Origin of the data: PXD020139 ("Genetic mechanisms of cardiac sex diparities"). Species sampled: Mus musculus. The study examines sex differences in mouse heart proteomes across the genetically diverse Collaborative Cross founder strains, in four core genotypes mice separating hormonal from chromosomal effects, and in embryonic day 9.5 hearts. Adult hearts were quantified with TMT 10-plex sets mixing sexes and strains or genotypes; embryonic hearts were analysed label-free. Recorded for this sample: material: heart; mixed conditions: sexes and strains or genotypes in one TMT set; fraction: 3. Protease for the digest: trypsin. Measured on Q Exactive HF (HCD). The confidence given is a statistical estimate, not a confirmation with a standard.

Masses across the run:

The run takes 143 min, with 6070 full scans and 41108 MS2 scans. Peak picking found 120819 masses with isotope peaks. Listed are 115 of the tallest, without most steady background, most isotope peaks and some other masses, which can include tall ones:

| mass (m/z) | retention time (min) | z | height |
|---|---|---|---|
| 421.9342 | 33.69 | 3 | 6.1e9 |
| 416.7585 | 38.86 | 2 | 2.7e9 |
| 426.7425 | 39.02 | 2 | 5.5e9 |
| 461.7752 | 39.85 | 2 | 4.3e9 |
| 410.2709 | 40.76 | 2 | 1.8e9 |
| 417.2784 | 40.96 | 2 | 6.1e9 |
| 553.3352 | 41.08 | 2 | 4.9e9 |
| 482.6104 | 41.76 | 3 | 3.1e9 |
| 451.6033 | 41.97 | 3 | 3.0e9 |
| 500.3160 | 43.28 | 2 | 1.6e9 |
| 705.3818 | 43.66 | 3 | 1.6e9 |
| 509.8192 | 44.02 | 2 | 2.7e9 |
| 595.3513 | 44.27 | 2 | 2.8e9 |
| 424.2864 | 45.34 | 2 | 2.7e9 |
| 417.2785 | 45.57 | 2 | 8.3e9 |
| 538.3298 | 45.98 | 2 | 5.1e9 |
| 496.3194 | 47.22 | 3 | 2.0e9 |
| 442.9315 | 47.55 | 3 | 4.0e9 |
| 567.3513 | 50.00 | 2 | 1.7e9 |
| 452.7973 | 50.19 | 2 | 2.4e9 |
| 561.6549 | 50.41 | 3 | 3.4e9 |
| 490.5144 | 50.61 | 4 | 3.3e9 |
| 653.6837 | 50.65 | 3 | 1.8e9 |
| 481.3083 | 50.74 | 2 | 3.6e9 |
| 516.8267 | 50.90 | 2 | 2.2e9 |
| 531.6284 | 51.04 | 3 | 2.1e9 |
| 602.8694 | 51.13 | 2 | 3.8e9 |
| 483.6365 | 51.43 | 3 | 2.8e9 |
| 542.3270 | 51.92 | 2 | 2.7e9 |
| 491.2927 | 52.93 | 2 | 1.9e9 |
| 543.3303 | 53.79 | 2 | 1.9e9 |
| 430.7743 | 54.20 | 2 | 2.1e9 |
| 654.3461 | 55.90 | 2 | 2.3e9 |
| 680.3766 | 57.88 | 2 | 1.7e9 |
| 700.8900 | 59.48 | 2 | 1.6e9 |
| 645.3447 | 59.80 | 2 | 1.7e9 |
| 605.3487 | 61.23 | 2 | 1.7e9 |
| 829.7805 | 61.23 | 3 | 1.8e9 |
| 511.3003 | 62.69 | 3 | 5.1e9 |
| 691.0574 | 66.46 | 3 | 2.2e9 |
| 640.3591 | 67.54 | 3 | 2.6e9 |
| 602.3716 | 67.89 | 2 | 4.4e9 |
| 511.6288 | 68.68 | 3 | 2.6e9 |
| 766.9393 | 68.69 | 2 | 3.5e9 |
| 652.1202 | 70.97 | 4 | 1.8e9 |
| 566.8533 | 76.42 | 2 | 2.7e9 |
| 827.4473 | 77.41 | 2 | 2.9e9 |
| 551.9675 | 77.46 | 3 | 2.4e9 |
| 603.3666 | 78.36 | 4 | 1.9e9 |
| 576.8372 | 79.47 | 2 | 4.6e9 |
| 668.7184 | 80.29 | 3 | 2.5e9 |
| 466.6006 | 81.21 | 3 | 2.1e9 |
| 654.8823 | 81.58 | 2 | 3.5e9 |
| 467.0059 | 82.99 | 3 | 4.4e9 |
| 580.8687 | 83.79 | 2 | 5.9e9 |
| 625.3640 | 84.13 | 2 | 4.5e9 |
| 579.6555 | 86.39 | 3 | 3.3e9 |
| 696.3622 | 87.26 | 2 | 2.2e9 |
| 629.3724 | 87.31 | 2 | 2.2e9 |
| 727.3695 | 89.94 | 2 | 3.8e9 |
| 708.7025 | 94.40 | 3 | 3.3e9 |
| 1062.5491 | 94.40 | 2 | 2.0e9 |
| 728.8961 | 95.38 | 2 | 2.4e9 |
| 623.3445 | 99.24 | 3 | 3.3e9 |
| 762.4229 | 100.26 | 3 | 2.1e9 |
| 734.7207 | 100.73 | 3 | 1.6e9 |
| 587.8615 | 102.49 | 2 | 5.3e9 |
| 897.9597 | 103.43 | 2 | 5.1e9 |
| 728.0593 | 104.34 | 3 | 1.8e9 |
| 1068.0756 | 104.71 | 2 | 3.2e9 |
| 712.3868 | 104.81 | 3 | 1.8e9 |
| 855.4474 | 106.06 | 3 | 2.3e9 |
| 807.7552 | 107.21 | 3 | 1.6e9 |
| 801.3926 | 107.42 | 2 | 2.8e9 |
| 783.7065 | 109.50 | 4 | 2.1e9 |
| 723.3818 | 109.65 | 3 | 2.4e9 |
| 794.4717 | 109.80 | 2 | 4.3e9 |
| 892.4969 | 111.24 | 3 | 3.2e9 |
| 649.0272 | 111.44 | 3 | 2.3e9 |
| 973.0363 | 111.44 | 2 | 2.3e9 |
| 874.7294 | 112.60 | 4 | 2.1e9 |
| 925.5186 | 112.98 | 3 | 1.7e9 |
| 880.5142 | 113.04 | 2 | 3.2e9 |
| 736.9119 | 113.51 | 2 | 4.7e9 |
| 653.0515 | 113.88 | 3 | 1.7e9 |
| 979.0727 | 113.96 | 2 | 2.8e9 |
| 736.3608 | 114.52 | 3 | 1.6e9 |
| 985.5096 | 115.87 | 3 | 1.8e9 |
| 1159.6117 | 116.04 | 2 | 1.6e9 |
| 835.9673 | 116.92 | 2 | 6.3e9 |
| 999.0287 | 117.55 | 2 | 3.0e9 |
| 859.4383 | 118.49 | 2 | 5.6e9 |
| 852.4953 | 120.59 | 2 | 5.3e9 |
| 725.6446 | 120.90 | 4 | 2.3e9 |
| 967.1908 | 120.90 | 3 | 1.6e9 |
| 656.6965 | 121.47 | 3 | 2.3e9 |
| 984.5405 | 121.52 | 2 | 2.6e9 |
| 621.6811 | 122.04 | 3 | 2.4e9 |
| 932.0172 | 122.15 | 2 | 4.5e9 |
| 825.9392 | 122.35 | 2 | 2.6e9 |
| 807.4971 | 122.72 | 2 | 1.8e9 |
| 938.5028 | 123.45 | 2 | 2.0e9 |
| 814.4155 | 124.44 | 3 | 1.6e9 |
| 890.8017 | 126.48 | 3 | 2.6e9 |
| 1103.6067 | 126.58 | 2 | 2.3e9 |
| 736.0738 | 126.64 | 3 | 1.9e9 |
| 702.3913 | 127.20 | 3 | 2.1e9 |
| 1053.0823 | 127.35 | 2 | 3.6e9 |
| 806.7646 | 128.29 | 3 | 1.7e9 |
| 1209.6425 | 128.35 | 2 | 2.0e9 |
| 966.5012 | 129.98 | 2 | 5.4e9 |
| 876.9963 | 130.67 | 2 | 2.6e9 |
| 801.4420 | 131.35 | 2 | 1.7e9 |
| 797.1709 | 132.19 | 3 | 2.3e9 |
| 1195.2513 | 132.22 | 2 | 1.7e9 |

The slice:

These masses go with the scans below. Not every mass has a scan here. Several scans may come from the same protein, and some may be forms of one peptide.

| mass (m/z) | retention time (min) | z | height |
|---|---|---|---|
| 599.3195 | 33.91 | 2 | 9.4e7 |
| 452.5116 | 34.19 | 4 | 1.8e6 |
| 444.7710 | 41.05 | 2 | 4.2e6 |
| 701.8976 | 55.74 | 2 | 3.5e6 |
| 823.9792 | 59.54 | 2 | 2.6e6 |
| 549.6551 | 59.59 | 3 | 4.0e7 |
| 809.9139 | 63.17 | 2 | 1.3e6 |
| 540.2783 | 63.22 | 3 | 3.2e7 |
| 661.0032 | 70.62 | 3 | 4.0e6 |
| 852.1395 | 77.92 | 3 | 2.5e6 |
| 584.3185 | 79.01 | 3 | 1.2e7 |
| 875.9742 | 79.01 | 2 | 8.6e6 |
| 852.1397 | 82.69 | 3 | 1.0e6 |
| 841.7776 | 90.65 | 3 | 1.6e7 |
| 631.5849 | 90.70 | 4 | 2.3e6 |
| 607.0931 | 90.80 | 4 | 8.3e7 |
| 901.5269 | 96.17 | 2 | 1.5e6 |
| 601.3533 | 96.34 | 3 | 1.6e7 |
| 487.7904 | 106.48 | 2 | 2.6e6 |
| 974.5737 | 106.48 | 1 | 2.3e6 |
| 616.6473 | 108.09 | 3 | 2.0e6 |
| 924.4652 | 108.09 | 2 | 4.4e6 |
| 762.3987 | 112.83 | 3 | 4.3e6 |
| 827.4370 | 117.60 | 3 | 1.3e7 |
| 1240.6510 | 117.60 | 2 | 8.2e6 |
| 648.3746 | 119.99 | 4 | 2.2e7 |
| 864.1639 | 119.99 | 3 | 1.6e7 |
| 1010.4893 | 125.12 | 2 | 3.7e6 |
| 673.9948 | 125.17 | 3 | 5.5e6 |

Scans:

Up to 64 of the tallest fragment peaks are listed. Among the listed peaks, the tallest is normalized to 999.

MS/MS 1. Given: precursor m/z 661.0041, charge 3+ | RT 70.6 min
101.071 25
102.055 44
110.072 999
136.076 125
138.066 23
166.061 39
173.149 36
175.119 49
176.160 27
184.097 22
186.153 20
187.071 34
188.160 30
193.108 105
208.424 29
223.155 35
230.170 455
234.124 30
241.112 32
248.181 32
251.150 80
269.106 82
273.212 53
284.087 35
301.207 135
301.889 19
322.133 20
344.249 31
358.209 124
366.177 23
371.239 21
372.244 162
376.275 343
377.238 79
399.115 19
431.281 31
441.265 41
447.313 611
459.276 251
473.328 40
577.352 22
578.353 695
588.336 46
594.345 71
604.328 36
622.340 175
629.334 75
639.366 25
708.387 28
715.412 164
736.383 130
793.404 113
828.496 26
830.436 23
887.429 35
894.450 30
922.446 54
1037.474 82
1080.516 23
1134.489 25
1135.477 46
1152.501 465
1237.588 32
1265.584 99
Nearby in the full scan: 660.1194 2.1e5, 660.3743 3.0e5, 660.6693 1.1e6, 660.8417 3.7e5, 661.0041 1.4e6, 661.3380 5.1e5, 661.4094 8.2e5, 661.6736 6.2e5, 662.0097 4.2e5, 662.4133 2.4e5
Rank 1: (tmt)-AASYNGEDDLHMAK(tmt) picked at isotope +1
Conf.: very strong
Other possibilities: none found
Protein: Desmoglein-2 (Dsg2, O55111)
Assignments:
m/z 110.072: immonium H
m/z 578.353: y(3)
m/z 447.313: y(2)
m/z 1152.501: b(9)
m/z 230.170: intact tag
m/z 376.275: y(1)
m/z 459.276: b(3)
m/z 622.340: b(4)
m/z 715.412: y(4)
m/z 372.244: b(2)
m/z 301.207: b(1)
m/z 736.383: b(5)
m/z 136.076: immonium Y
m/z 358.209: y(4)++
m/z 793.404: b(6)
m/z 1265.584: b(10)
m/z 269.106: int(HM)
m/z 1037.474: b(8)
m/z 251.150: int(LH)
m/z 594.345: a(4)
m/z 922.446: b(7)
m/z 273.212: a(1)
m/z 1135.477: b(9)-NH3
m/z 102.055: immonium E
m/z 441.265: b(3)-H2O
m/z 604.328: b(4)-H2O
m/z 223.155: int(LH-CO)
m/z 187.071: int(GE)
m/z 241.112: int(HM-CO)
m/z 1237.588: a(10)
m/z 431.281: a(3)
m/z 344.249: a(2)
m/z 894.450: a(7)
m/z 708.387: a(5)
m/z 828.496: y(5)
m/z 1134.489: b(9)-H2O
m/z 366.177: int(DLH)

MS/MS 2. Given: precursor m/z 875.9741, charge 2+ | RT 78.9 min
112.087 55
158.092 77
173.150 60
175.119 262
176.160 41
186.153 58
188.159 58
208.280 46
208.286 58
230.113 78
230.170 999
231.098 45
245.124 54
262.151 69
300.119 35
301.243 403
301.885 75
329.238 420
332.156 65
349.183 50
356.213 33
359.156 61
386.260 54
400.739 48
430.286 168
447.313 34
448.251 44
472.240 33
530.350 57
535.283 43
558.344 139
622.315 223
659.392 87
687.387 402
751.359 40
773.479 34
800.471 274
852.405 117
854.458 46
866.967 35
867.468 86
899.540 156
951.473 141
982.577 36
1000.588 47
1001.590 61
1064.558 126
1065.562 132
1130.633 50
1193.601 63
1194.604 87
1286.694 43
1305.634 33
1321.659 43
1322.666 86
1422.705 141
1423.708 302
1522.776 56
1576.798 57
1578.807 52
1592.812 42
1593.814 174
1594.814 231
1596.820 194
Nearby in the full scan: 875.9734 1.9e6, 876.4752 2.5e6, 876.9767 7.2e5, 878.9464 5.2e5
Rank 1: (tmt)-VTQEIVTESSVSSR
Conf.: very strong
Other possibilities: none found
Protein: Desmoglein-2 (Dsg2, O55111)
Assignments:
m/z 230.170: intact tag
m/z 329.238: b(1)
m/z 301.243: a(1)
m/z 687.387: b(4)
m/z 800.471: b(5)
m/z 175.119: y(1)
m/z 622.315: y(6)
m/z 430.286: b(2)
m/z 899.540: b(6)
m/z 1422.705: y(13)
m/z 951.473: y(9)
m/z 558.344: b(3)
m/z 1065.562: y(10) M+1
m/z 1064.558: y(10)
m/z 852.405: y(8)
m/z 659.392: a(4)
m/z 1194.604: y(11) M+1
m/z 230.113: int(TQ)
m/z 158.092: y(1)-NH3
m/z 262.151: y(2)
m/z 332.156: y(3)-NH3
m/z 1193.601: y(11)
m/z 359.156: int(TQE)
m/z 530.350: a(3)
m/z 112.087: immonium R-NH3
m/z 245.124: y(2)-NH3
m/z 349.183: y(3)
m/z 1000.588: b(7)
m/z 231.098: int(TE)
m/z 448.251: y(4)
m/z 535.283: y(5)
m/z 1321.659: y(12)
m/z 751.359: y(7)
m/z 982.577: b(7)-H2O
m/z 866.967: prec-H2O++
m/z 472.240: int(TQEI)

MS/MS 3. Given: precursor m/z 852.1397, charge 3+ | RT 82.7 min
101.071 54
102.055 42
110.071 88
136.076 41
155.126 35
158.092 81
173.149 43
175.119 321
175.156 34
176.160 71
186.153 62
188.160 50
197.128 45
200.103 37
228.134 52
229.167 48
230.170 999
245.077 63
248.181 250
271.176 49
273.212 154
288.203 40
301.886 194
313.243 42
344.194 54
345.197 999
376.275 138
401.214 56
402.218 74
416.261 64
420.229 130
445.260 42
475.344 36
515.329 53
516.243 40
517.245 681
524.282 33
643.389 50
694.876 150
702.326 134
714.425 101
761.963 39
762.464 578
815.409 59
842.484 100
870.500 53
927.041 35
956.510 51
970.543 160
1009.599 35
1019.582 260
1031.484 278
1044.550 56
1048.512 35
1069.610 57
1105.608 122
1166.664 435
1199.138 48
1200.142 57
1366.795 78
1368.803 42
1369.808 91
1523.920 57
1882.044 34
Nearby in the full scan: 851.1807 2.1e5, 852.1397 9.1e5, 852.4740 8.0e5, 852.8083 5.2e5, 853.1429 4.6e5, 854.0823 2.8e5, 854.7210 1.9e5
Rank 1: (tmt)-DGN(deam)GQITDK(tmt)PVQQAQVQIR
Conf.: very strong
Other possibilities: none found
Protein: Desmoglein-2 (Dsg2, O55111)
Assignments:
m/z 230.170: intact tag
m/z 345.197: b(1)
m/z 517.245: b(3)
m/z 762.464: y(11)++
m/z 1166.664: y(10)
m/z 175.119: y(1)
m/z 1031.484: b(8)
m/z 1019.582: y(16)++
m/z 970.543: y(8)
m/z 694.876: b(9)++
m/z 702.326: b(5)
m/z 1105.608: y(18)++
m/z 714.425: y(6)
m/z 842.484: y(7)
m/z 158.092: y(1)-NH3
m/z 402.218: b(2)
m/z 416.261: y(3)
m/z 815.409: b(6)
m/z 1523.920: y(11)
m/z 1069.610: y(9)
m/z 101.071: immonium Q
m/z 870.500: y(13)++
m/z 515.329: y(4)
m/z 228.134: int(VQ)
m/z 956.510: b(14)++
m/z 643.389: y(5)
m/z 271.176: y(2)-NH3
m/z 197.128: int(PV)
m/z 288.203: y(2)
m/z 200.103: int(QA)
m/z 927.041: y(14)++
m/z 524.282: int(PVQQA)

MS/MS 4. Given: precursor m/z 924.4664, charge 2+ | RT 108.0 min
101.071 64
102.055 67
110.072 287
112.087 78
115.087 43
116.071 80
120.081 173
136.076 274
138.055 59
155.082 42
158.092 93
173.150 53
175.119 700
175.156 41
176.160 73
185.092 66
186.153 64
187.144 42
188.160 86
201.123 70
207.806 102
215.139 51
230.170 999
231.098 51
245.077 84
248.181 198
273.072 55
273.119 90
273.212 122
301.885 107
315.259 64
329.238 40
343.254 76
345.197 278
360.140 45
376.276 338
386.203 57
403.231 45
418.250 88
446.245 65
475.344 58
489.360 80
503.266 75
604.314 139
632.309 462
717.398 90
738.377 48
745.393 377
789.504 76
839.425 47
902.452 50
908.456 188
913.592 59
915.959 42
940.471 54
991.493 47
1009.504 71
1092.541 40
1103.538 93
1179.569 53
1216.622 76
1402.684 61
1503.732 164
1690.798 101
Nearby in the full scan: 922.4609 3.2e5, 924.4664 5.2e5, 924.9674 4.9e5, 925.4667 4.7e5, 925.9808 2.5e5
Rank 1: (tmt)-DTGEIYTTSFTLDR
Conf.: very strong
Other possibilities: none found
Protein: Desmoglein-2 (Dsg2, O55111)
Assignments:
m/z 230.170: intact tag
m/z 175.119: y(1)
m/z 632.309: b(4)
m/z 745.393: b(5)
m/z 345.197: b(1)
m/z 136.076: immonium Y
m/z 908.456: b(6)
m/z 120.081: immonium F
m/z 1503.732: y(13)
m/z 604.314: a(4)
m/z 1103.538: y(9)
m/z 158.092: y(1)-NH3
m/z 717.398: a(5)
m/z 273.119: y(2)-NH3
m/z 418.250: a(2)
m/z 112.087: immonium R-NH3
m/z 1216.622: y(10)
m/z 503.266: b(3)
m/z 1009.504: b(7)
m/z 102.055: immonium E
m/z 446.245: b(2)
m/z 1402.684: y(12)
m/z 386.203: y(3)-NH3
m/z 940.471: y(8)
m/z 1179.569: b(9)-H2O
m/z 215.139: int(TL)
m/z 738.377: y(6)
m/z 839.425: y(7)
m/z 991.493: b(7)-H2O
m/z 403.231: y(3)
m/z 187.144: int(TL-CO)
m/z 915.959: prec-NH3++
m/z 1092.541: b(8)-H2O

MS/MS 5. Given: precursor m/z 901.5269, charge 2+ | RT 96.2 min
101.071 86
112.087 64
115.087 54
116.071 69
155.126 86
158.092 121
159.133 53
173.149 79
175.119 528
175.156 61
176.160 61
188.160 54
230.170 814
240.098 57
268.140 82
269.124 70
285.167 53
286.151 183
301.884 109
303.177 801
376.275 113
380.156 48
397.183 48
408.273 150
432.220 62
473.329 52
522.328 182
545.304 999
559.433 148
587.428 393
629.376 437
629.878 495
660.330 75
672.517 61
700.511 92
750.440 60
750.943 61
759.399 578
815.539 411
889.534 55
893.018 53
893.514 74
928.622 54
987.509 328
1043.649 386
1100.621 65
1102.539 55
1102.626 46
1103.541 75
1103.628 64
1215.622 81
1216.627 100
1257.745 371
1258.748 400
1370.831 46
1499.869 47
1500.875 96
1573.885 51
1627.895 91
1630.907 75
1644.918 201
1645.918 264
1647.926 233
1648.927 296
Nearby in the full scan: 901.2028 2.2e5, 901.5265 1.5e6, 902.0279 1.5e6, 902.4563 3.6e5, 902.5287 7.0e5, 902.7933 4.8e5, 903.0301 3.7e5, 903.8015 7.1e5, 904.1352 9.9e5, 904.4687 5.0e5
Rank 1: (tmt)-K(tmt)IDLDVDIEQR
Conf.: very strong
Other possibilities: none found
Protein: Desmoglein-2 (Dsg2, O55111)
Assignments:
m/z 545.304: y(4)
m/z 230.170: intact tag
m/z 303.177: y(2)
m/z 759.399: y(6)
m/z 175.119: y(1)
m/z 629.878: b(7)++ M+1
m/z 629.376: b(7)++
m/z 815.539: b(3)
m/z 1258.748: b(7) M+1
m/z 587.428: b(1)
m/z 1043.649: b(5)
m/z 1257.745: b(7)
m/z 987.509: y(8)
m/z 286.151: y(2)-NH3
m/z 522.328: b(5)++
m/z 559.433: a(1)
m/z 158.092: y(1)-NH3
m/z 1216.627: y(10) M+1
m/z 700.511: b(2)
m/z 101.071: immonium Q
m/z 1215.622: y(10)
m/z 660.330: y(5)
m/z 1103.541: y(9) M+1
m/z 893.514: prec-NH3++ M+1
m/z 112.087: immonium R-NH3
m/z 432.220: y(3)
m/z 672.517: a(2)
m/z 750.943: b(9)++ M+1
m/z 750.440: b(9)++
m/z 1102.539: y(9)
m/z 928.622: b(4)
m/z 893.018: prec-NH3++
m/z 285.167: y(2)-H2O
m/z 1499.869: b(9)
m/z 1370.831: b(8)

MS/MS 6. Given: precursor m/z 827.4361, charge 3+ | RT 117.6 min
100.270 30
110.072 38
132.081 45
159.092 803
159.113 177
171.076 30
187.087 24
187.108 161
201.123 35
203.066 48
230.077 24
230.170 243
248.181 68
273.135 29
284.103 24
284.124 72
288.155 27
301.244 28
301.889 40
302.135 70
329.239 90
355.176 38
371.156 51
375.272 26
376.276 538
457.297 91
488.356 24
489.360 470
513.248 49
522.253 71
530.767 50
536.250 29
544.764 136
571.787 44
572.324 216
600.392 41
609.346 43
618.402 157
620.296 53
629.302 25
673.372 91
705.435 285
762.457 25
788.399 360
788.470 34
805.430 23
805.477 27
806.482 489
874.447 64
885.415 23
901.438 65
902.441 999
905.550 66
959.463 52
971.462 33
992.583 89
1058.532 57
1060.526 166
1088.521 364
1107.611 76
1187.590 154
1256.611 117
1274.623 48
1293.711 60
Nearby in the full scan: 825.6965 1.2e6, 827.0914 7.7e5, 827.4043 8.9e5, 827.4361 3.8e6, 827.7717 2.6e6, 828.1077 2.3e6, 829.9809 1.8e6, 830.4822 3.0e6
Rank 1: (tmt)-VQDTDNWVSVDSVTSEIK(tmt)
Conf.: very strong
Other possibilities: none found
Protein: Desmoglein-2 (Dsg2, O55111)
Assignments:
m/z 902.441: b(6)
m/z 159.092: immonium W
m/z 376.276: y(1)
m/z 806.482: y(5)
m/z 489.360: y(2)
m/z 1088.521: b(7)
m/z 788.399: b(5)
m/z 705.435: y(4)
m/z 230.170: intact tag
m/z 572.324: b(3)
m/z 159.113: int(VS-CO)
m/z 1060.526: a(7)
m/z 187.108: int(VS)
m/z 618.402: y(3)
m/z 1187.590: b(8)
m/z 1256.611: b(9)-H2O
m/z 457.297: b(2)
m/z 673.372: b(4)
m/z 329.239: b(1)
m/z 992.583: y(7)
m/z 1107.611: y(8)
m/z 284.124: int(SVD-H2O)
m/z 302.135: int(SVD)
m/z 905.550: y(6)
m/z 874.447: a(6)
m/z 1293.711: y(10)
m/z 203.066: int(DS)
m/z 1274.623: b(9)
m/z 600.392: y(3)-H2O
m/z 201.123: int(VT)
m/z 788.470: y(5)-H2O
m/z 301.244: a(1)
m/z 288.155: int(SVT)
m/z 230.077: int(DN)
m/z 885.415: b(6)-NH3

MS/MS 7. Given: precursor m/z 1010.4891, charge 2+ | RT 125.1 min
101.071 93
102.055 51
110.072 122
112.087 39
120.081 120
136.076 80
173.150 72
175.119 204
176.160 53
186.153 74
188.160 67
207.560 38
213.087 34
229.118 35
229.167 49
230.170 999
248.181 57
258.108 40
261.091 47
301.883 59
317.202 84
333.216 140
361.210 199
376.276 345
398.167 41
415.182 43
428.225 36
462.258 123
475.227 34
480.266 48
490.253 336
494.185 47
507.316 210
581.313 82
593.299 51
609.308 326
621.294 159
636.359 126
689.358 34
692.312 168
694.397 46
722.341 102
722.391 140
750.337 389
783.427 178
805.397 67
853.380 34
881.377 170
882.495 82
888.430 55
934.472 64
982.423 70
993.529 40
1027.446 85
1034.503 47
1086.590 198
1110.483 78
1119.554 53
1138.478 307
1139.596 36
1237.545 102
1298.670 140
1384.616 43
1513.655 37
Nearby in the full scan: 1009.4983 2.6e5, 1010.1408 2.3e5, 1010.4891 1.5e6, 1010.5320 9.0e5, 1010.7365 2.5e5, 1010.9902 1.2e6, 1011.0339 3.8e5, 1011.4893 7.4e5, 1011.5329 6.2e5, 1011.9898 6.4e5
Rank 1: (tmt)-MEMEMEQVFEMK(tmt)
Conf.: very strong
Other possibilities: none found
Protein: Septin-7 (Septin7, O55131)
Assignments:
m/z 230.170: intact tag
m/z 750.337: b(4)
m/z 376.276: y(1)
m/z 490.253: b(2)
m/z 1138.478: b(7)
m/z 507.316: y(2)
m/z 361.210: b(1)
m/z 783.427: y(4)
m/z 881.377: b(5)
m/z 621.294: b(3)
m/z 333.216: a(1)
m/z 636.359: y(3)
m/z 462.258: a(2)
m/z 120.081: immonium F
m/z 1237.545: b(8)
m/z 722.341: a(4)
m/z 101.071: immonium Q
m/z 882.495: y(5)
m/z 1110.483: a(7)
m/z 102.055: immonium E
m/z 593.299: a(3)
m/z 261.091: int(EM)
m/z 1384.616: b(9)
m/z 258.108: int(EQ)
m/z 993.529: y(6)-NH3
m/z 1513.655: b(10)
m/z 1139.596: y(7)
m/z 853.380: a(5)

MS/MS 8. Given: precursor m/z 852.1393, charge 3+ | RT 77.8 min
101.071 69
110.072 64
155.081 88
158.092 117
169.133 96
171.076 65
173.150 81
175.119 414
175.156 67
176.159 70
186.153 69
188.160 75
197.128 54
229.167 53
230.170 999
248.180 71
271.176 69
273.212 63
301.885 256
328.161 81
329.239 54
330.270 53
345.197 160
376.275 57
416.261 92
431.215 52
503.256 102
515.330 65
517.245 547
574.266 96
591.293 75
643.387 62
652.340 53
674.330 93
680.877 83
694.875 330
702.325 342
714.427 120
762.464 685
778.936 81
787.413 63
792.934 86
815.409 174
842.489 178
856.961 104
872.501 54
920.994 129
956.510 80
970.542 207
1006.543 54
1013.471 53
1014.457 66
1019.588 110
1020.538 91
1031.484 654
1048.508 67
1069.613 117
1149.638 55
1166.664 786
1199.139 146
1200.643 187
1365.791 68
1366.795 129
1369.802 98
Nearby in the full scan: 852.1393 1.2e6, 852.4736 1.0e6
The same precursor as scan 3, but 5 min earlier. The peaks in common include that scan's y(5), y(6), y(7), y(8), y(9), y(10), y(11)++ and y(16)++.
Rank 1: (tmt)-DGN(deam)GQITDK(tmt)PVQQAQVQIR
Conf.: very strong
Other possibilities: none found
Protein: Desmoglein-2 (Dsg2, O55111)
Assignments:
m/z 230.170: intact tag
m/z 1166.664: y(10)
m/z 762.464: y(11)++
m/z 1031.484: b(8)
m/z 517.245: b(3)
m/z 175.119: y(1)
m/z 702.325: b(5)
m/z 694.875: b(9)++
m/z 970.542: y(8)
m/z 842.489: y(7)
m/z 815.409: b(6)
m/z 345.197: b(1)
m/z 920.994: b(13)++
m/z 714.427: y(6)
m/z 158.092: y(1)-NH3
m/z 1069.613: y(9)
m/z 1019.588: y(16)++
m/z 856.961: b(12)++
m/z 169.133: int(PV-CO)
m/z 574.266: b(4)
m/z 674.330: a(5)
m/z 416.261: y(3)
m/z 1020.538: b(15)++
m/z 792.934: b(11)++
m/z 328.161: int(QQA)
m/z 956.510: b(14)++
m/z 271.176: y(2)-NH3
m/z 101.071: immonium Q
m/z 1014.457: b(8)-NH3
m/z 515.330: y(4)
m/z 787.413: a(6)
m/z 643.387: y(5)
m/z 1149.638: y(10)-NH3
m/z 197.128: int(PV)
m/z 652.340: int(PVQQAQ)
m/z 1013.471: b(8)-H2O

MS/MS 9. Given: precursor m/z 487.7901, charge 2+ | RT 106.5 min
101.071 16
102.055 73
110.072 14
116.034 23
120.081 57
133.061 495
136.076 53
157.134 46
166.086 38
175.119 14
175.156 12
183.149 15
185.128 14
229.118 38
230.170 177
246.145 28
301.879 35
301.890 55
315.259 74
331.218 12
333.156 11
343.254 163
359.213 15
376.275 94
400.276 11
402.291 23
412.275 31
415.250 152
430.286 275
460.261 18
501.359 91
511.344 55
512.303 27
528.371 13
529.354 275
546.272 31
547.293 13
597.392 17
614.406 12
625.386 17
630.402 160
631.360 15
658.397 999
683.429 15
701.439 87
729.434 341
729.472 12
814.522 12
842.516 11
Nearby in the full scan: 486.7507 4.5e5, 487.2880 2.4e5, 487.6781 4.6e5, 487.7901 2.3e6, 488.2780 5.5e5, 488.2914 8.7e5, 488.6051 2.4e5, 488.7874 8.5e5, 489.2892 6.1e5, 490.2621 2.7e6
Rank 1: (tmt)-LSVEALN
Conf.: very strong
Other possibilities: none found
Protein: Creatine kinase M-type (Ckm, P07310)
Assignments:
m/z 658.397: b(4)
m/z 133.061: y(1)
m/z 729.434: b(5)
m/z 430.286: b(2)
m/z 529.354: b(3)
m/z 230.170: intact tag
m/z 343.254: b(1)
m/z 630.402: a(4)
m/z 501.359: a(3)
m/z 701.439: a(5)
m/z 315.259: a(1)
m/z 102.055: immonium E
m/z 511.344: b(3)-H2O
m/z 157.134: int(AL-CO)
m/z 229.118: y(2)-NH3
m/z 412.275: b(2)-H2O
m/z 246.145: y(2)
m/z 116.034: y(1)-NH3
m/z 402.291: a(2)
m/z 185.128: int(AL)
m/z 814.522: a(6)
m/z 842.516: b(6)

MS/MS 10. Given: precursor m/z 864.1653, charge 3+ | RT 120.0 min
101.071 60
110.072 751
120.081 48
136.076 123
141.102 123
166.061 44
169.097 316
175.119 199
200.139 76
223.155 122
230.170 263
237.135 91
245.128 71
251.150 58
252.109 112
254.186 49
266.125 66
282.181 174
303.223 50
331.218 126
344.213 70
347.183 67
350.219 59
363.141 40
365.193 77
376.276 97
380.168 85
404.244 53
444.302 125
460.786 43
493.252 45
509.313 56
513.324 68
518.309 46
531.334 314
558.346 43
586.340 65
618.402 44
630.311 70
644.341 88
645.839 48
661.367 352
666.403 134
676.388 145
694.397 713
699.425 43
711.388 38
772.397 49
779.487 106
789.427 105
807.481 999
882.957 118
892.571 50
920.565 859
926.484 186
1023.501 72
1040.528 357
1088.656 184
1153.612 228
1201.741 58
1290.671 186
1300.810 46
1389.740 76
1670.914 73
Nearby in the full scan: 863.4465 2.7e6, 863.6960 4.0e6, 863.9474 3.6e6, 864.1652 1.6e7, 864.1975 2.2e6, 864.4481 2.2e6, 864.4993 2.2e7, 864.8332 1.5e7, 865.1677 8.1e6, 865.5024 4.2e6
Rank 1: (tmt)-TLSYLLPAIVHINHQPFLER
Conf.: very strong
Other possibilities: none found
Protein: Probable ATP-dependent RNA helicase DDX5 (Ddx5, Q61656)
Assignments:
m/z 807.481: b(5)
m/z 920.565: b(6)
m/z 110.072: immonium H
m/z 694.397: b(4)
m/z 1040.528: y(8)
m/z 661.367: y(5)
m/z 169.097: int(PA)
m/z 531.334: b(3)
m/z 230.170: intact tag
m/z 1153.612: y(9)
m/z 175.119: y(1)
m/z 926.484: y(7)
m/z 1290.671: y(10)
m/z 1088.656: b(8)
m/z 282.181: int(LPA)
m/z 676.388: b(4)-H2O
m/z 666.403: a(4)
m/z 331.218: b(1)
m/z 444.302: b(2)
m/z 136.076: immonium Y
m/z 141.102: int(PA-CO)
m/z 223.155: int(HI-CO)
m/z 252.109: int(NH)
m/z 779.487: a(5)
m/z 789.427: y(6)
m/z 237.135: int(VH)
m/z 644.341: y(5)-NH3
m/z 380.168: int(NHQ)
m/z 365.193: int(HIN)
m/z 1389.740: y(11)
m/z 1670.914: y(14)
m/z 1023.501: y(8)-NH3
m/z 245.128: int(PF)
m/z 513.324: b(3)-H2O
m/z 266.125: int(HQ)
m/z 101.071: immonium Q
m/z 350.219: int(IVH)
m/z 251.150: int(HI)
m/z 1201.741: b(9)
m/z 892.571: a(6)
m/z 303.223: a(1)
m/z 772.397: y(6)-NH3
m/z 120.081: immonium F
m/z 645.839: y(10)++
m/z 1300.810: b(10)
m/z 518.309: int(PAIVH)
m/z 493.252: int(INHQ)

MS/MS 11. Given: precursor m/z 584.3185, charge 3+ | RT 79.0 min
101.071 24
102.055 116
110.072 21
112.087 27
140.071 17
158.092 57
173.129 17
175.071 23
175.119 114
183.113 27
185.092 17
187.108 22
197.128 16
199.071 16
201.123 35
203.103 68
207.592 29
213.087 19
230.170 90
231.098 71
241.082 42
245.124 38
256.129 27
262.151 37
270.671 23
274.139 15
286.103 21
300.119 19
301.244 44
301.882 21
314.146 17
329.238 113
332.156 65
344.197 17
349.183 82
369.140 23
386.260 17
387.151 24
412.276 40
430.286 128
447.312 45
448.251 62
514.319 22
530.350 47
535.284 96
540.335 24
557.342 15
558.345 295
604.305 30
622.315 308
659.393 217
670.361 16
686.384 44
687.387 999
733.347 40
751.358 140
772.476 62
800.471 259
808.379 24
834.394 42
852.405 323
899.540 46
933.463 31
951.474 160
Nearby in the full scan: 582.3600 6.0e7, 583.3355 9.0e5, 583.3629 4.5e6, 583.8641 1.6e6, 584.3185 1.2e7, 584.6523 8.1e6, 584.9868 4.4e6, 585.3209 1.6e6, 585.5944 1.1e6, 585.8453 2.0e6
The same neutral mass as scan 2, at another charge and at about the same time. Recurring here: that scan's y(2), y(3), y(4), y(5), y(6), y(7), y(8) and y(9).
Rank 1: (tmt)-VTQEIVTESSVSSR
Conf.: very strong
Other possibilities: none found
Protein: Desmoglein-2 (Dsg2, O55111)
Assignments:
m/z 687.387: b(4)
m/z 852.405: y(8)
m/z 622.315: y(6)
m/z 558.345: b(3)
m/z 800.471: b(5)
m/z 659.393: a(4)
m/z 951.474: y(9)
m/z 751.358: y(7)
m/z 430.286: b(2)
m/z 102.055: immonium E
m/z 175.119: y(1)
m/z 329.238: b(1)
m/z 535.284: y(5)
m/z 230.170: intact tag
m/z 349.183: y(3)
m/z 231.098: int(TE)
m/z 203.103: int(TE-CO)
m/z 332.156: y(3)-NH3
m/z 772.476: a(5)
m/z 448.251: y(4)
m/z 158.092: y(1)-NH3
m/z 530.350: a(3)
m/z 899.540: b(6)
m/z 301.244: a(1)
m/z 834.394: y(8)-H2O
m/z 733.347: y(7)-H2O
m/z 412.276: b(2)-H2O
m/z 245.124: y(2)-NH3
m/z 262.151: y(2)
m/z 201.123: int(VT)
m/z 933.463: y(9)-H2O
m/z 604.305: y(6)-H2O
m/z 256.129: int(SSV-H2O)
m/z 183.113: int(VT-H2O)
m/z 112.087: immonium R-NH3
m/z 540.335: b(3)-H2O
m/z 101.071: immonium Q
m/z 175.071: int(SS)
m/z 187.108: int(SV)
m/z 213.087: int(TE-H2O)
m/z 173.129: int(VT-CO)
m/z 670.361: b(4)-NH3
m/z 274.139: int(SSV)

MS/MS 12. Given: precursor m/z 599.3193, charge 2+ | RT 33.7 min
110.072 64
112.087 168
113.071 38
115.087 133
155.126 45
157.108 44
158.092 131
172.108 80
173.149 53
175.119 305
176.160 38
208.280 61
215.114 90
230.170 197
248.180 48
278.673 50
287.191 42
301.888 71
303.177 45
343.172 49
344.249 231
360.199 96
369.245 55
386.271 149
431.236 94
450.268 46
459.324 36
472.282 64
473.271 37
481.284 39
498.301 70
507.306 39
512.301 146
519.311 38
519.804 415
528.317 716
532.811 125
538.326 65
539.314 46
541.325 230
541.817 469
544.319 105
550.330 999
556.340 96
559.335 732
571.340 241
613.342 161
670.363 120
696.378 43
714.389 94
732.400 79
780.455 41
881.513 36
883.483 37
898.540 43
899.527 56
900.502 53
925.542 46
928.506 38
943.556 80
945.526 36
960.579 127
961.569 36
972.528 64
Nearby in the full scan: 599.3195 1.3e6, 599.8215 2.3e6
Rank 1: no reliable match

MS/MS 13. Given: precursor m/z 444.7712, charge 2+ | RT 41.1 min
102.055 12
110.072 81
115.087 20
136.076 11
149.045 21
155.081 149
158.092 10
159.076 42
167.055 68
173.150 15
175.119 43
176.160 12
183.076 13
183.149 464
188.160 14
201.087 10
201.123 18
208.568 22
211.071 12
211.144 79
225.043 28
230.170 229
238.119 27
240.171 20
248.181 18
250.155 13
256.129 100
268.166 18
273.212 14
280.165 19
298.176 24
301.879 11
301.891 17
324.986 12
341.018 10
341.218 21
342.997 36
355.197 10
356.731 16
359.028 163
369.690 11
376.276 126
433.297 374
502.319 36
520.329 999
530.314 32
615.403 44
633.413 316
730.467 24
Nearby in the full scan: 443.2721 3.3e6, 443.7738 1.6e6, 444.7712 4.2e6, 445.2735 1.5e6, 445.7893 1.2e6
Rank 1: TGPLSGK(tmt)
Conf.: very strong
Other possibilities: none found
Protein: Probable ATP-dependent RNA helicase DDX5 (Ddx5, Q61656)
Assignments:
m/z 520.329: y(3)
m/z 183.149: int(PL-CO)
m/z 433.297: y(2)
m/z 633.413: y(4)
m/z 230.170: intact tag
m/z 155.081: int(GP)
m/z 376.276: y(1)
m/z 256.129: b(3)
m/z 211.144: int(PL)
m/z 615.403: y(4)-H2O
m/z 159.076: b(2)
m/z 502.319: y(3)-H2O
m/z 238.119: b(3)-H2O
m/z 298.176: int(PLS)
m/z 730.467: y(5)
m/z 280.165: int(PLS-H2O)
m/z 268.166: int(GPL)
m/z 201.123: int(LS)
m/z 356.731: y(5)-H2O++
m/z 355.197: int(GPLS)

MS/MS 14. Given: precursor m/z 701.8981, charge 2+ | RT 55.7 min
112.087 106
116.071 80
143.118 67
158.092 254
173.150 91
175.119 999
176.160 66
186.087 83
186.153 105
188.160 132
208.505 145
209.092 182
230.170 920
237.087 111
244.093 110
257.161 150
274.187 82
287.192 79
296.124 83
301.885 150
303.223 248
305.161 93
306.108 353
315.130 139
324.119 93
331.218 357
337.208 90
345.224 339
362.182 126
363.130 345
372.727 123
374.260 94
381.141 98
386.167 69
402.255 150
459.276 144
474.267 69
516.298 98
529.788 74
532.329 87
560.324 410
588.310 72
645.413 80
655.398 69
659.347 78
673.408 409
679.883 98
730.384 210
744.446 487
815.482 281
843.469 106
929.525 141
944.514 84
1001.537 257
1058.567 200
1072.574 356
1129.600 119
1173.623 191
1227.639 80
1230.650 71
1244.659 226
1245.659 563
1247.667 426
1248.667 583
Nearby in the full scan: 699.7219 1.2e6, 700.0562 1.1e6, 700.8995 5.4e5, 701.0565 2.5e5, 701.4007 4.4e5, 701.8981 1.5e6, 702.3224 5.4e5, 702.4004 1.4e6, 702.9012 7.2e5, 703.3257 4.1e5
Rank 1: (tmt)-TAGTIAANEAVR
Conf.: very strong
Other possibilities: none found
Protein: Desmoglein-2 (Dsg2, O55111)
Assignments:
m/z 175.119: y(1)
m/z 230.170: intact tag
m/z 744.446: b(6)
m/z 560.324: b(4)
m/z 673.408: b(5)
m/z 331.218: b(1)
m/z 1072.574: y(11)
m/z 345.224: y(3)
m/z 815.482: b(7)
m/z 1001.537: y(10)
m/z 158.092: y(1)-NH3
m/z 303.223: a(1)
m/z 730.384: y(7)
m/z 1058.567: b(9)
m/z 257.161: y(2)-NH3
m/z 402.255: b(2)
m/z 459.276: b(3)
m/z 929.525: b(8)
m/z 315.130: int(ANE)
m/z 1129.600: b(10)
m/z 244.093: int(NE)
m/z 112.087: immonium R-NH3
m/z 843.469: y(8)
m/z 374.260: a(2)
m/z 532.329: a(4)
m/z 944.514: y(9)
m/z 186.087: int(AN)
m/z 274.187: y(2)
m/z 645.413: a(5)
m/z 659.347: y(6)
m/z 588.310: y(5)
m/z 474.267: y(4)
m/z 655.398: b(5)-H2O
m/z 386.167: int(AANE)

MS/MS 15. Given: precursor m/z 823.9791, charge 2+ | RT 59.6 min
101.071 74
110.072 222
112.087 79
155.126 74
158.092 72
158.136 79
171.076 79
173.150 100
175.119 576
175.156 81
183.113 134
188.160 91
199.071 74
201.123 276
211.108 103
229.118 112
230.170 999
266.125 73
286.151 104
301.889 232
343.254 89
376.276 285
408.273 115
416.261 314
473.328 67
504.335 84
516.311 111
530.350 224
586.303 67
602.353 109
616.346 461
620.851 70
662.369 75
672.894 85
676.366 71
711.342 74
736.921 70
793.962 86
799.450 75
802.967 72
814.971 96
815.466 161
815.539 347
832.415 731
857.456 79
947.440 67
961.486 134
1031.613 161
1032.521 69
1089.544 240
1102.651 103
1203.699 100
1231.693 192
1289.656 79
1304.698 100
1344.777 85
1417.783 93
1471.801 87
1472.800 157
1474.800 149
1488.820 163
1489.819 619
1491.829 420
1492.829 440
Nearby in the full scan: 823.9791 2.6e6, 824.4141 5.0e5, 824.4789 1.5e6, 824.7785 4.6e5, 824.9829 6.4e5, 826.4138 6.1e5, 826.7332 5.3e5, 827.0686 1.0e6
Rank 1: (tmt)-LK(tmt)DSEAELQR
Conf.: very strong
Other possibilities: none found
Protein: Septin-7 (Septin7, O55131)
Assignments:
m/z 230.170: intact tag
m/z 832.415: y(7)
m/z 175.119: y(1)
m/z 616.346: y(5)
m/z 815.539: b(3)
m/z 416.261: y(3)
m/z 1231.693: b(7)
m/z 1031.613: b(5)
m/z 815.466: prec-NH3++
m/z 516.311: b(5)++
m/z 286.151: y(2)-NH3
m/z 1102.651: b(6)
m/z 1304.698: y(9)
m/z 1203.699: a(7)
m/z 814.971: prec-H2O++
m/z 343.254: b(1)
m/z 672.894: b(8)++
m/z 1344.777: b(8)
m/z 112.087: immonium R-NH3
m/z 101.071: immonium Q
m/z 158.092: y(1)-NH3
m/z 736.921: b(9)++
m/z 947.440: y(8)

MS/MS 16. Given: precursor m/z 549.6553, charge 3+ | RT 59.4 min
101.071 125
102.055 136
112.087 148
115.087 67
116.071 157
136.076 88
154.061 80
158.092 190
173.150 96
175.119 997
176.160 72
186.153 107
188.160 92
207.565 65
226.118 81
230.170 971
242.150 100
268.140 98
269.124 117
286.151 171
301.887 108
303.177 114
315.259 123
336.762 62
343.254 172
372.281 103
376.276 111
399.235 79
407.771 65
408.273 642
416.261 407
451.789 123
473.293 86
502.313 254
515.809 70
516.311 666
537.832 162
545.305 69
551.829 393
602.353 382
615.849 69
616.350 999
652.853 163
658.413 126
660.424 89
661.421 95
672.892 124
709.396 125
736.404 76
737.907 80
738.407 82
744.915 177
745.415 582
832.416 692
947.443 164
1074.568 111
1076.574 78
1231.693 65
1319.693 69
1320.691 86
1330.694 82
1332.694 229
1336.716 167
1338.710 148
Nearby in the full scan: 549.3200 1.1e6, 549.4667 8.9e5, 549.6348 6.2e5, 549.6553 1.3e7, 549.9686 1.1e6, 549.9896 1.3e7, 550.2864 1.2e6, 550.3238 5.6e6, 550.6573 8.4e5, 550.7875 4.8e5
The same neutral mass as scan 15, at another charge and at about the same time. Shared peaks include that scan's b(1), b(5)++, b(7), b(8)++, y(1), y(3), y(7) and y(8).
Rank 1: (tmt)-LK(tmt)DSEAELQR
Conf.: very strong
Other possibilities: none found
Protein: Septin-7 (Septin7, O55131)
Assignments:
m/z 175.119: y(1)
m/z 230.170: intact tag
m/z 832.416: y(7)
m/z 516.311: b(5)++
m/z 408.273: b(3)++
m/z 416.261: y(3)
m/z 551.829: b(6)++
m/z 158.092: y(1)-NH3
m/z 343.254: b(1)
m/z 286.151: y(2)-NH3
m/z 947.443: y(8)
m/z 652.853: y(9)++
m/z 112.087: immonium R-NH3
m/z 102.055: immonium E
m/z 101.071: immonium Q
m/z 672.892: b(8)++
m/z 315.259: a(1)
m/z 451.789: b(4)++
m/z 303.177: y(2)
m/z 242.150: int(LQ)
m/z 473.293: int(K(tmt)D)
m/z 399.235: y(3)-NH3
m/z 545.305: y(4)
m/z 1231.693: b(7)

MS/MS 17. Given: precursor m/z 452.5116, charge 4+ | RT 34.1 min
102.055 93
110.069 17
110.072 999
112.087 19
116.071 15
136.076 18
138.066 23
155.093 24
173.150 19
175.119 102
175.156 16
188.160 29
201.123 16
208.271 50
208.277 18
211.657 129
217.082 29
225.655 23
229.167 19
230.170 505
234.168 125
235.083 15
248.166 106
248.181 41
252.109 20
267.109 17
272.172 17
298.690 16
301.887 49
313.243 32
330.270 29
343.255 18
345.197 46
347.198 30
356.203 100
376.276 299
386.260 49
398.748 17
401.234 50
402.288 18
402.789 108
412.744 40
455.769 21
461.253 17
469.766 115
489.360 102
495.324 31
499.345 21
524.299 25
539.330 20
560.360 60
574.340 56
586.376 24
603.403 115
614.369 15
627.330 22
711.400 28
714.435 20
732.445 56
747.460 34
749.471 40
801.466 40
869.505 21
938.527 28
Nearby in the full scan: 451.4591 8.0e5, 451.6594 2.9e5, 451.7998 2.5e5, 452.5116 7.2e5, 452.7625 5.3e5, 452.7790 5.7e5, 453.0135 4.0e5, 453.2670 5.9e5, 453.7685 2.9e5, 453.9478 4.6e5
Rank 1: HK(tmt)TDLNHENLK(tmt)
Conf.: very strong
Other possibilities: none found
Protein: Creatine kinase M-type (Ckm, P07310)
Assignments:
m/z 110.072: immonium H
m/z 230.170: intact tag
m/z 376.276: y(1)
m/z 603.403: y(3)
m/z 469.766: b(6)++
m/z 248.166: b(2)++
m/z 489.360: y(2)
m/z 356.203: b(4)++
m/z 102.055: immonium E
m/z 574.340: int(K(tmt)TD)
m/z 732.445: y(4)
m/z 412.744: b(5)++
m/z 495.324: b(2)
m/z 347.198: b(4)-H2O++
m/z 217.082: int(TD)
m/z 938.527: b(6)
m/z 711.400: b(4)
m/z 586.376: y(3)-NH3
m/z 869.505: y(5)
m/z 252.109: int(NH)
m/z 714.435: y(4)-H2O
m/z 267.109: int(HE)
m/z 461.253: b(6)-NH3++
m/z 298.690: b(3)++

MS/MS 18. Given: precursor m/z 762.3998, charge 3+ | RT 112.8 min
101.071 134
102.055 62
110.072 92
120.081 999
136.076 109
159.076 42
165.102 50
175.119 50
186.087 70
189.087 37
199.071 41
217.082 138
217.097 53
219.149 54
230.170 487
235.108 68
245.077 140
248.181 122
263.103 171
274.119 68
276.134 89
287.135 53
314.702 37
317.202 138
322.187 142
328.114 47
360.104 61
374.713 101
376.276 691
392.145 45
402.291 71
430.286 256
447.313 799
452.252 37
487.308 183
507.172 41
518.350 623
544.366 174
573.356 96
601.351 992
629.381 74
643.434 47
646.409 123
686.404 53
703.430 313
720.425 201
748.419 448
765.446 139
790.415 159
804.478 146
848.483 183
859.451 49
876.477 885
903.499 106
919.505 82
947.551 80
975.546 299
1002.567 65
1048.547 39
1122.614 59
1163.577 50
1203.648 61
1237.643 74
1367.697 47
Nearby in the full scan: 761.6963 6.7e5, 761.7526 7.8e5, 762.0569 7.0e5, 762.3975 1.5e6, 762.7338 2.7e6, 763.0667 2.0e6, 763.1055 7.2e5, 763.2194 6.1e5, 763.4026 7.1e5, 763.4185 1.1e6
Rank 1: (tmt)-SIGNFQVFDEDTGQAAK(tmt)
Conf.: very strong
Other possibilities: none found
Protein: Desmoglein-2 (Dsg2, O55111)
Assignments:
m/z 120.081: immonium F
m/z 601.351: b(4)
m/z 876.477: b(6)
m/z 447.313: y(2)
m/z 376.276: y(1)
m/z 518.350: y(3)
m/z 230.170: intact tag
m/z 748.419: b(5)
m/z 703.430: y(5)
m/z 975.546: b(7)
m/z 430.286: b(2)
m/z 720.425: a(5)
m/z 487.308: b(3)
m/z 848.483: a(6)
m/z 263.103: int(FD)
m/z 804.478: y(6)
m/z 245.077: int(DE)
m/z 217.082: int(DT)
m/z 317.202: b(1)
m/z 101.071: immonium Q
m/z 646.409: y(4)
m/z 573.356: a(4)
m/z 276.134: int(FQ)
m/z 919.505: y(7)
m/z 947.551: a(7)
m/z 1237.643: b(9)
m/z 629.381: y(4)-NH3
m/z 402.291: a(2)
m/z 186.087: int(GQ)
m/z 235.108: int(FD-CO)
m/z 102.055: immonium E
m/z 360.104: int(DED)
m/z 1122.614: b(8)
m/z 686.404: y(5)-NH3
m/z 287.135: int(TGQ)
m/z 1163.577: y(9)
m/z 859.451: b(6)-NH3
m/z 392.145: int(FDE)
m/z 159.076: int(TG)
m/z 507.172: int(FDED)
m/z 199.071: int(DT-H2O)
m/z 1048.547: y(8)
m/z 189.087: int(DT-CO)

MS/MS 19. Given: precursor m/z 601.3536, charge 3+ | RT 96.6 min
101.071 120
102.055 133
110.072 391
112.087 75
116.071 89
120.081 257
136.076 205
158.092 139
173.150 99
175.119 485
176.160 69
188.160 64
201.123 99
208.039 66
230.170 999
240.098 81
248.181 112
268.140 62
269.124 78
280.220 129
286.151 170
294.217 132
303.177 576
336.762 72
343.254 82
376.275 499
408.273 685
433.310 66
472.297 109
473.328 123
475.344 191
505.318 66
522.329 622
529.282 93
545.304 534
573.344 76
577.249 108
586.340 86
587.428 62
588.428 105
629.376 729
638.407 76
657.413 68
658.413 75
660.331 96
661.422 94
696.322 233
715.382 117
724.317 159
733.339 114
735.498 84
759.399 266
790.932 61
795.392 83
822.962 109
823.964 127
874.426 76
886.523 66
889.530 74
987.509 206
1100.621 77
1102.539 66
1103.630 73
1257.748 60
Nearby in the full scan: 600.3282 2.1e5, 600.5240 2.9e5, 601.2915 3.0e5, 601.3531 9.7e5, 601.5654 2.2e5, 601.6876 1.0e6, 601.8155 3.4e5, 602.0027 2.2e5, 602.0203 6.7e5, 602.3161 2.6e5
Same neutral mass as scan 5, at another charge and at about the same time. Shared peaks include scan 5's b(7)++, y(1), y(2), y(4), y(5), y(6), y(8) and y(9).
Rank 1: (tmt)-K(tmt)IDLDVDIEQR
Conf.: very strong
Other possibilities: none found
Protein: Desmoglein-2 (Dsg2, O55111)
Assignments:
m/z 230.170: intact tag
m/z 629.376: b(7)++
m/z 408.273: b(3)++
m/z 522.329: b(5)++
m/z 303.177: y(2)
m/z 545.304: y(4)
m/z 175.119: y(1)
m/z 759.399: y(6)
m/z 987.509: y(8)
m/z 286.151: y(2)-NH3
m/z 158.092: y(1)-NH3
m/z 102.055: immonium E
m/z 294.217: b(1)++
m/z 101.071: immonium Q
m/z 660.331: y(5)
m/z 874.426: y(7)
m/z 112.087: immonium R-NH3
m/z 1102.539: y(9)
m/z 587.428: b(1)
m/z 1257.748: b(7)

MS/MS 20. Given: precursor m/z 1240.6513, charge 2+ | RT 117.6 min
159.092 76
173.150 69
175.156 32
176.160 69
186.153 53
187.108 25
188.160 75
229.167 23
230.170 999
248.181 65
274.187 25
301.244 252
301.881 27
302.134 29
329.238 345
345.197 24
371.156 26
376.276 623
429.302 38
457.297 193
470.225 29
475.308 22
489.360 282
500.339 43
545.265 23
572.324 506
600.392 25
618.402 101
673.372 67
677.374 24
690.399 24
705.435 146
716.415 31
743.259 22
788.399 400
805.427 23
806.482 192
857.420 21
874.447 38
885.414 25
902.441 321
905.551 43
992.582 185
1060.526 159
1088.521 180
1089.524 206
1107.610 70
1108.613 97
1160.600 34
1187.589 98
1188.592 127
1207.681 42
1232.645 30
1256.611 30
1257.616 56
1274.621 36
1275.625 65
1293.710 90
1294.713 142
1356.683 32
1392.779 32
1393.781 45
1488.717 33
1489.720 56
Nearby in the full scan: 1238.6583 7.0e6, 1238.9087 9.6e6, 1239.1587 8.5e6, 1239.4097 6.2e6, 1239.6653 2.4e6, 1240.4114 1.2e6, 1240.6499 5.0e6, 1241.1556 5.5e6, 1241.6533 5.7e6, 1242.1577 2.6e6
The same neutral mass as scan 6, at another charge and at about the same time. Recurring here: scan 6's y(2), y(3), y(4), y(5), y(6), y(7), y(8) and y(10).
Rank 1: (tmt)-VQDTDNWVSVDSVTSEIK(tmt)
Conf.: very strong
Other possibilities: none found
Protein: Desmoglein-2 (Dsg2, O55111)
Assignments:
m/z 230.170: intact tag
m/z 376.276: y(1)
m/z 572.324: b(3)
m/z 788.399: b(5)
m/z 329.238: b(1)
m/z 902.441: b(6)
m/z 489.360: y(2)
m/z 301.244: a(1)
m/z 1089.524: b(7) M+1
m/z 457.297: b(2)
m/z 806.482: y(5)
m/z 992.582: y(7)
m/z 1088.521: b(7)
m/z 1060.526: a(7)
m/z 705.435: y(4)
m/z 1294.713: y(10) M+1
m/z 1188.592: b(8) M+1
m/z 618.402: y(3)
m/z 1187.589: b(8)
m/z 1108.613: y(8) M+1
m/z 1293.710: y(10)
m/z 159.092: immonium W
m/z 1107.610: y(8)
m/z 673.372: b(4)
m/z 1489.720: b(11) M+1
m/z 1393.781: y(11) M+1
m/z 905.551: y(6)
m/z 874.447: a(6)
m/z 429.302: a(2)
m/z 1274.621: b(9)
m/z 1488.717: b(11)
m/z 1392.779: y(11)
m/z 1256.611: b(9)-H2O
m/z 302.134: int(SVD)
m/z 187.108: int(VS)
m/z 885.414: b(6)-NH3
m/z 600.392: y(3)-H2O

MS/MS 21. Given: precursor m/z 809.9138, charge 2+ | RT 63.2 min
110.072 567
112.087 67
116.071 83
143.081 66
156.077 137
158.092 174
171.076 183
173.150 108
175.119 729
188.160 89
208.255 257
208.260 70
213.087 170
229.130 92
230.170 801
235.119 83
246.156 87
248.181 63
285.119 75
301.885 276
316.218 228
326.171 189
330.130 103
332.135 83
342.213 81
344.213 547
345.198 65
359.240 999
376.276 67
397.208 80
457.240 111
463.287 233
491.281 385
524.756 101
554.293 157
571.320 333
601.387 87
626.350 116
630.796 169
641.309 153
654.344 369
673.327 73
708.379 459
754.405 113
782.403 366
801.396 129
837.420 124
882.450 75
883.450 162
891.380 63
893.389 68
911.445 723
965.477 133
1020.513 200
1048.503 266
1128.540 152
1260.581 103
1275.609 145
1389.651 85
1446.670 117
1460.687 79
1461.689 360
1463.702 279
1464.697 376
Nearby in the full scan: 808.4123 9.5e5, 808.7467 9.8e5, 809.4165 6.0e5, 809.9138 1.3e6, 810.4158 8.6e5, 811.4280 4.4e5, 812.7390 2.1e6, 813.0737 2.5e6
Rank 1: (tmt)-NFYQEHPDLAR
Conf.: very strong
Other possibilities: none found
Protein: Probable ATP-dependent RNA helicase DDX5 (Ddx5, Q61656)
Assignments:
m/z 359.240: y(3)
m/z 230.170: intact tag
m/z 175.119: y(1)
m/z 911.445: b(5)
m/z 110.072: immonium H
m/z 344.213: b(1)
m/z 708.379: y(6)
m/z 491.281: b(2)
m/z 654.344: b(3)
m/z 782.403: b(4)
m/z 571.320: y(5)
m/z 1048.503: b(6)
m/z 463.287: a(2)
m/z 316.218: a(1)
m/z 1020.513: a(6)
m/z 326.171: int(PDL)
m/z 158.092: y(1)-NH3
m/z 213.087: int(PD)
m/z 630.796: b(8)++
m/z 883.450: a(5)
m/z 554.293: y(5)-NH3
m/z 1128.540: y(9)
m/z 1275.609: y(10)
m/z 965.477: y(8)
m/z 801.396: prec-NH3++
m/z 837.420: y(7)
m/z 626.350: a(3)
m/z 754.405: a(4)
m/z 457.240: y(4)-NH3
m/z 1260.581: b(8)
m/z 524.756: b(6)++
m/z 229.130: y(2)-NH3
m/z 246.156: y(2)
m/z 235.119: int(HP)
m/z 342.213: y(3)-NH3
m/z 397.208: int(PDLA)
m/z 112.087: immonium R-NH3

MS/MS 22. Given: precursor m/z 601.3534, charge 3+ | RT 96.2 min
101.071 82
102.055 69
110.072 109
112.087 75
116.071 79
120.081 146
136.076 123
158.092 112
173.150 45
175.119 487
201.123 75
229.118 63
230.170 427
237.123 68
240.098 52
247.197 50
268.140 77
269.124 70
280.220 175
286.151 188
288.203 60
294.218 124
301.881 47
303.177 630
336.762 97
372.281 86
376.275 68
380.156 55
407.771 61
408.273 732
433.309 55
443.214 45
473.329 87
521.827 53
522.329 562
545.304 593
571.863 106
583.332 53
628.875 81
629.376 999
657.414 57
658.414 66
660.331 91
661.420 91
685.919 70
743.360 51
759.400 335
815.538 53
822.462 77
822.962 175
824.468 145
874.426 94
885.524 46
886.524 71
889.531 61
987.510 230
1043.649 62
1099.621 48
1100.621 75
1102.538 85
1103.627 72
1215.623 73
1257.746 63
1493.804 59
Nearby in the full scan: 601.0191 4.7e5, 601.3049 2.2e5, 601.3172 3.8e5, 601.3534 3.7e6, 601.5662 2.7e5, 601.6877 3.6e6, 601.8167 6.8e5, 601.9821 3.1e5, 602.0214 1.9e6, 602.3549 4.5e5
Same precursor as scan 19 and at about the same time. The peaks in common include that scan's y(1), y(2), y(4), y(5), y(6), y(7), y(8) and y(9).
Rank 1: (tmt)-K(tmt)IDLDVDIEQR
Conf.: very strong
Other possibilities: none found
Protein: Desmoglein-2 (Dsg2, O55111)
Assignments:
m/z 629.376: b(7)++
m/z 408.273: b(3)++
m/z 303.177: y(2)
m/z 545.304: y(4)
m/z 522.329: b(5)++
m/z 175.119: y(1)
m/z 230.170: intact tag
m/z 759.400: y(6)
m/z 987.510: y(8)
m/z 286.151: y(2)-NH3
m/z 294.218: b(1)++
m/z 158.092: y(1)-NH3
m/z 571.863: b(6)++
m/z 874.426: y(7)
m/z 660.331: y(5)
m/z 1102.538: y(9)
m/z 101.071: immonium Q
m/z 201.123: int(ID-CO)
m/z 112.087: immonium R-NH3
m/z 1215.623: y(10)
m/z 685.919: b(8)++
m/z 102.055: immonium E
m/z 229.118: int(ID)
m/z 1257.746: b(7)
m/z 1043.649: b(5)
m/z 815.538: b(3)
m/z 443.214: int(DLDV)

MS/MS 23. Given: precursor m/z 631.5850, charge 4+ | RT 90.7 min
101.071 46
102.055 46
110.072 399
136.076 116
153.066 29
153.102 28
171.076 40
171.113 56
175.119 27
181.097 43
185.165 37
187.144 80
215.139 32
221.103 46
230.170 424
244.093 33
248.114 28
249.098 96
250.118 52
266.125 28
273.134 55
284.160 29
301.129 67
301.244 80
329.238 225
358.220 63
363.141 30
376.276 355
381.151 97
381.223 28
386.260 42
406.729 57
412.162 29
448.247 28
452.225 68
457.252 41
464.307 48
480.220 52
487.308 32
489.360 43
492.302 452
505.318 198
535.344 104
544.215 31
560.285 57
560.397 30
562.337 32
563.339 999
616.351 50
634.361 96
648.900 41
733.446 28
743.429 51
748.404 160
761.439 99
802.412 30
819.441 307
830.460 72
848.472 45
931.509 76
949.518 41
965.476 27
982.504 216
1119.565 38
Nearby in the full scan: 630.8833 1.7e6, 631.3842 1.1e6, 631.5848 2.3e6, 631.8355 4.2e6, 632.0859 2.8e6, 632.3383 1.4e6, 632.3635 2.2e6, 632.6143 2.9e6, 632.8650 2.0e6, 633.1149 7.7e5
Rank 1: (tmt)-VYAPTSTLVDQHYANEEK(tmt)
Conf.: very strong
Other possibilities: none found
Protein: Desmoglein-2 (Dsg2, O55111)
Assignments:
m/z 563.339: b(3)
m/z 492.302: b(2)
m/z 230.170: intact tag
m/z 110.072: immonium H
m/z 376.276: y(1)
m/z 819.441: y(5)
m/z 329.238: b(1)
m/z 982.504: y(6)
m/z 505.318: y(2)
m/z 748.404: y(4)
m/z 136.076: immonium Y
m/z 535.344: a(3)
m/z 761.439: b(5)
m/z 381.151: int(DQH)
m/z 634.361: y(3)
m/z 301.244: a(1)
m/z 187.144: int(TL-CO)
m/z 931.509: b(7)-H2O
m/z 830.460: b(6)-H2O
m/z 301.129: int(HY)
m/z 560.285: y(7)++
m/z 273.134: int(HY-CO)
m/z 480.220: int(VDQH)
m/z 743.429: b(5)-H2O
m/z 616.351: y(3)-H2O
m/z 464.307: a(2)
m/z 101.071: immonium Q
m/z 102.055: immonium E
m/z 848.472: b(6)
m/z 949.518: b(7)
m/z 1119.565: y(7)
m/z 244.093: int(DQ)
m/z 215.139: int(TL)
m/z 487.308: y(2)-H2O
m/z 544.215: int(DQHY)
m/z 802.412: y(5)-NH3
m/z 266.125: int(QH)
m/z 733.446: a(5)
m/z 965.476: y(6)-NH3

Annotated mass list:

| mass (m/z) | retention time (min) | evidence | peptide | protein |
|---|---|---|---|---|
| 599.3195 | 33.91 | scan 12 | not assigned | - |
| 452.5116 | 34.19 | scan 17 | HK(tmt)TDLNHENLK(tmt) | Ckm |
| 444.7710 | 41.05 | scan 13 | TGPLSGK(tmt) | Ddx5 |
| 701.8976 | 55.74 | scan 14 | (tmt)-TAGTIAANEAVR | Dsg2 |
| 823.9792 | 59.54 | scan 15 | (tmt)-LK(tmt)DSEAELQR | Septin7 |
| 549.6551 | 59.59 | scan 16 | (tmt)-LK(tmt)DSEAELQR | Septin7 |
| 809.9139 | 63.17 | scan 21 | (tmt)-NFYQEHPDLAR | Ddx5 |
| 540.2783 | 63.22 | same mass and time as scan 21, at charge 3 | (tmt)-NFYQEHPDLAR | Ddx5 |
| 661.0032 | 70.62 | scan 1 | (tmt)-AASYNGEDDLHMAK(tmt) picked at isotope +1 | Dsg2 |
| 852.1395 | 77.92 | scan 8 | (tmt)-DGN(deam)GQITDK(tmt)PVQQAQVQIR | Dsg2 |
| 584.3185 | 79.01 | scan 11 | (tmt)-VTQEIVTESSVSSR | Dsg2 |
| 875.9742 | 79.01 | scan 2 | (tmt)-VTQEIVTESSVSSR | Dsg2 |
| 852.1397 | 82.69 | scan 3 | (tmt)-DGN(deam)GQITDK(tmt)PVQQAQVQIR | Dsg2 |
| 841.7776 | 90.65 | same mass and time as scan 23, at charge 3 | (tmt)-VYAPTSTLVDQHYANEEK(tmt) | Dsg2 |
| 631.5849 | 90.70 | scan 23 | (tmt)-VYAPTSTLVDQHYANEEK(tmt) | Dsg2 |
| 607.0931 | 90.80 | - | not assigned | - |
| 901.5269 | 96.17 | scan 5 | (tmt)-K(tmt)IDLDVDIEQR | Dsg2 |
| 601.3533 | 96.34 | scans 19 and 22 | (tmt)-K(tmt)IDLDVDIEQR | Dsg2 |
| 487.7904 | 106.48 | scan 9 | (tmt)-LSVEALN | Ckm |
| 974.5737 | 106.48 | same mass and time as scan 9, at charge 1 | (tmt)-LSVEALN | Ckm |
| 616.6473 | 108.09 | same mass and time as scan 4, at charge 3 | (tmt)-DTGEIYTTSFTLDR | Dsg2 |
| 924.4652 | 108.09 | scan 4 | (tmt)-DTGEIYTTSFTLDR | Dsg2 |
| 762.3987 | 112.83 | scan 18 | (tmt)-SIGNFQVFDEDTGQAAK(tmt) | Dsg2 |
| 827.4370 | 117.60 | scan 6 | (tmt)-VQDTDNWVSVDSVTSEIK(tmt) | Dsg2 |
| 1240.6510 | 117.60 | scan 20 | (tmt)-VQDTDNWVSVDSVTSEIK(tmt) | Dsg2 |
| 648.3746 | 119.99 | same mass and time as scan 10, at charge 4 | (tmt)-TLSYLLPAIVHINHQPFLER | Ddx5 |
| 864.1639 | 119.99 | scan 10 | (tmt)-TLSYLLPAIVHINHQPFLER | Ddx5 |
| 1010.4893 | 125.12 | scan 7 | (tmt)-MEMEMEQVFEMK(tmt) | Septin7 |
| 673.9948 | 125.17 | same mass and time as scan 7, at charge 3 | (tmt)-MEMEMEQVFEMK(tmt) | Septin7 |

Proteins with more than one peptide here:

- Scans 1, 2, 3, 4, 5, 6, 8, 11, 14, 18, 19, 20, 22 and 23: 9 peptides of Desmoglein-2 (Dsg2, O55111). These scans cover residues 221-234, 248-266, 414-430, 436-453, 741-752, 784-797, 848-858, 906-919 and 970-987 of its 1122 residues.
- Scans 7, 15 and 16: 2 peptides of Septin-7 (Septin7, O55131). These scans cover residues 352-363 and 371-380 of its 436 residues.
- Scans 9 and 17: 2 peptides of Creatine kinase M-type (Ckm, P07310). These scans cover residues 106-116 and 157-163 of its 381 residues.
- Scans 10, 13 and 21: 3 peptides of Probable ATP-dependent RNA helicase DDX5 (Ddx5, Q61656). These scans cover residues 26-32, 57-67 and 145-164 of its 614 residues.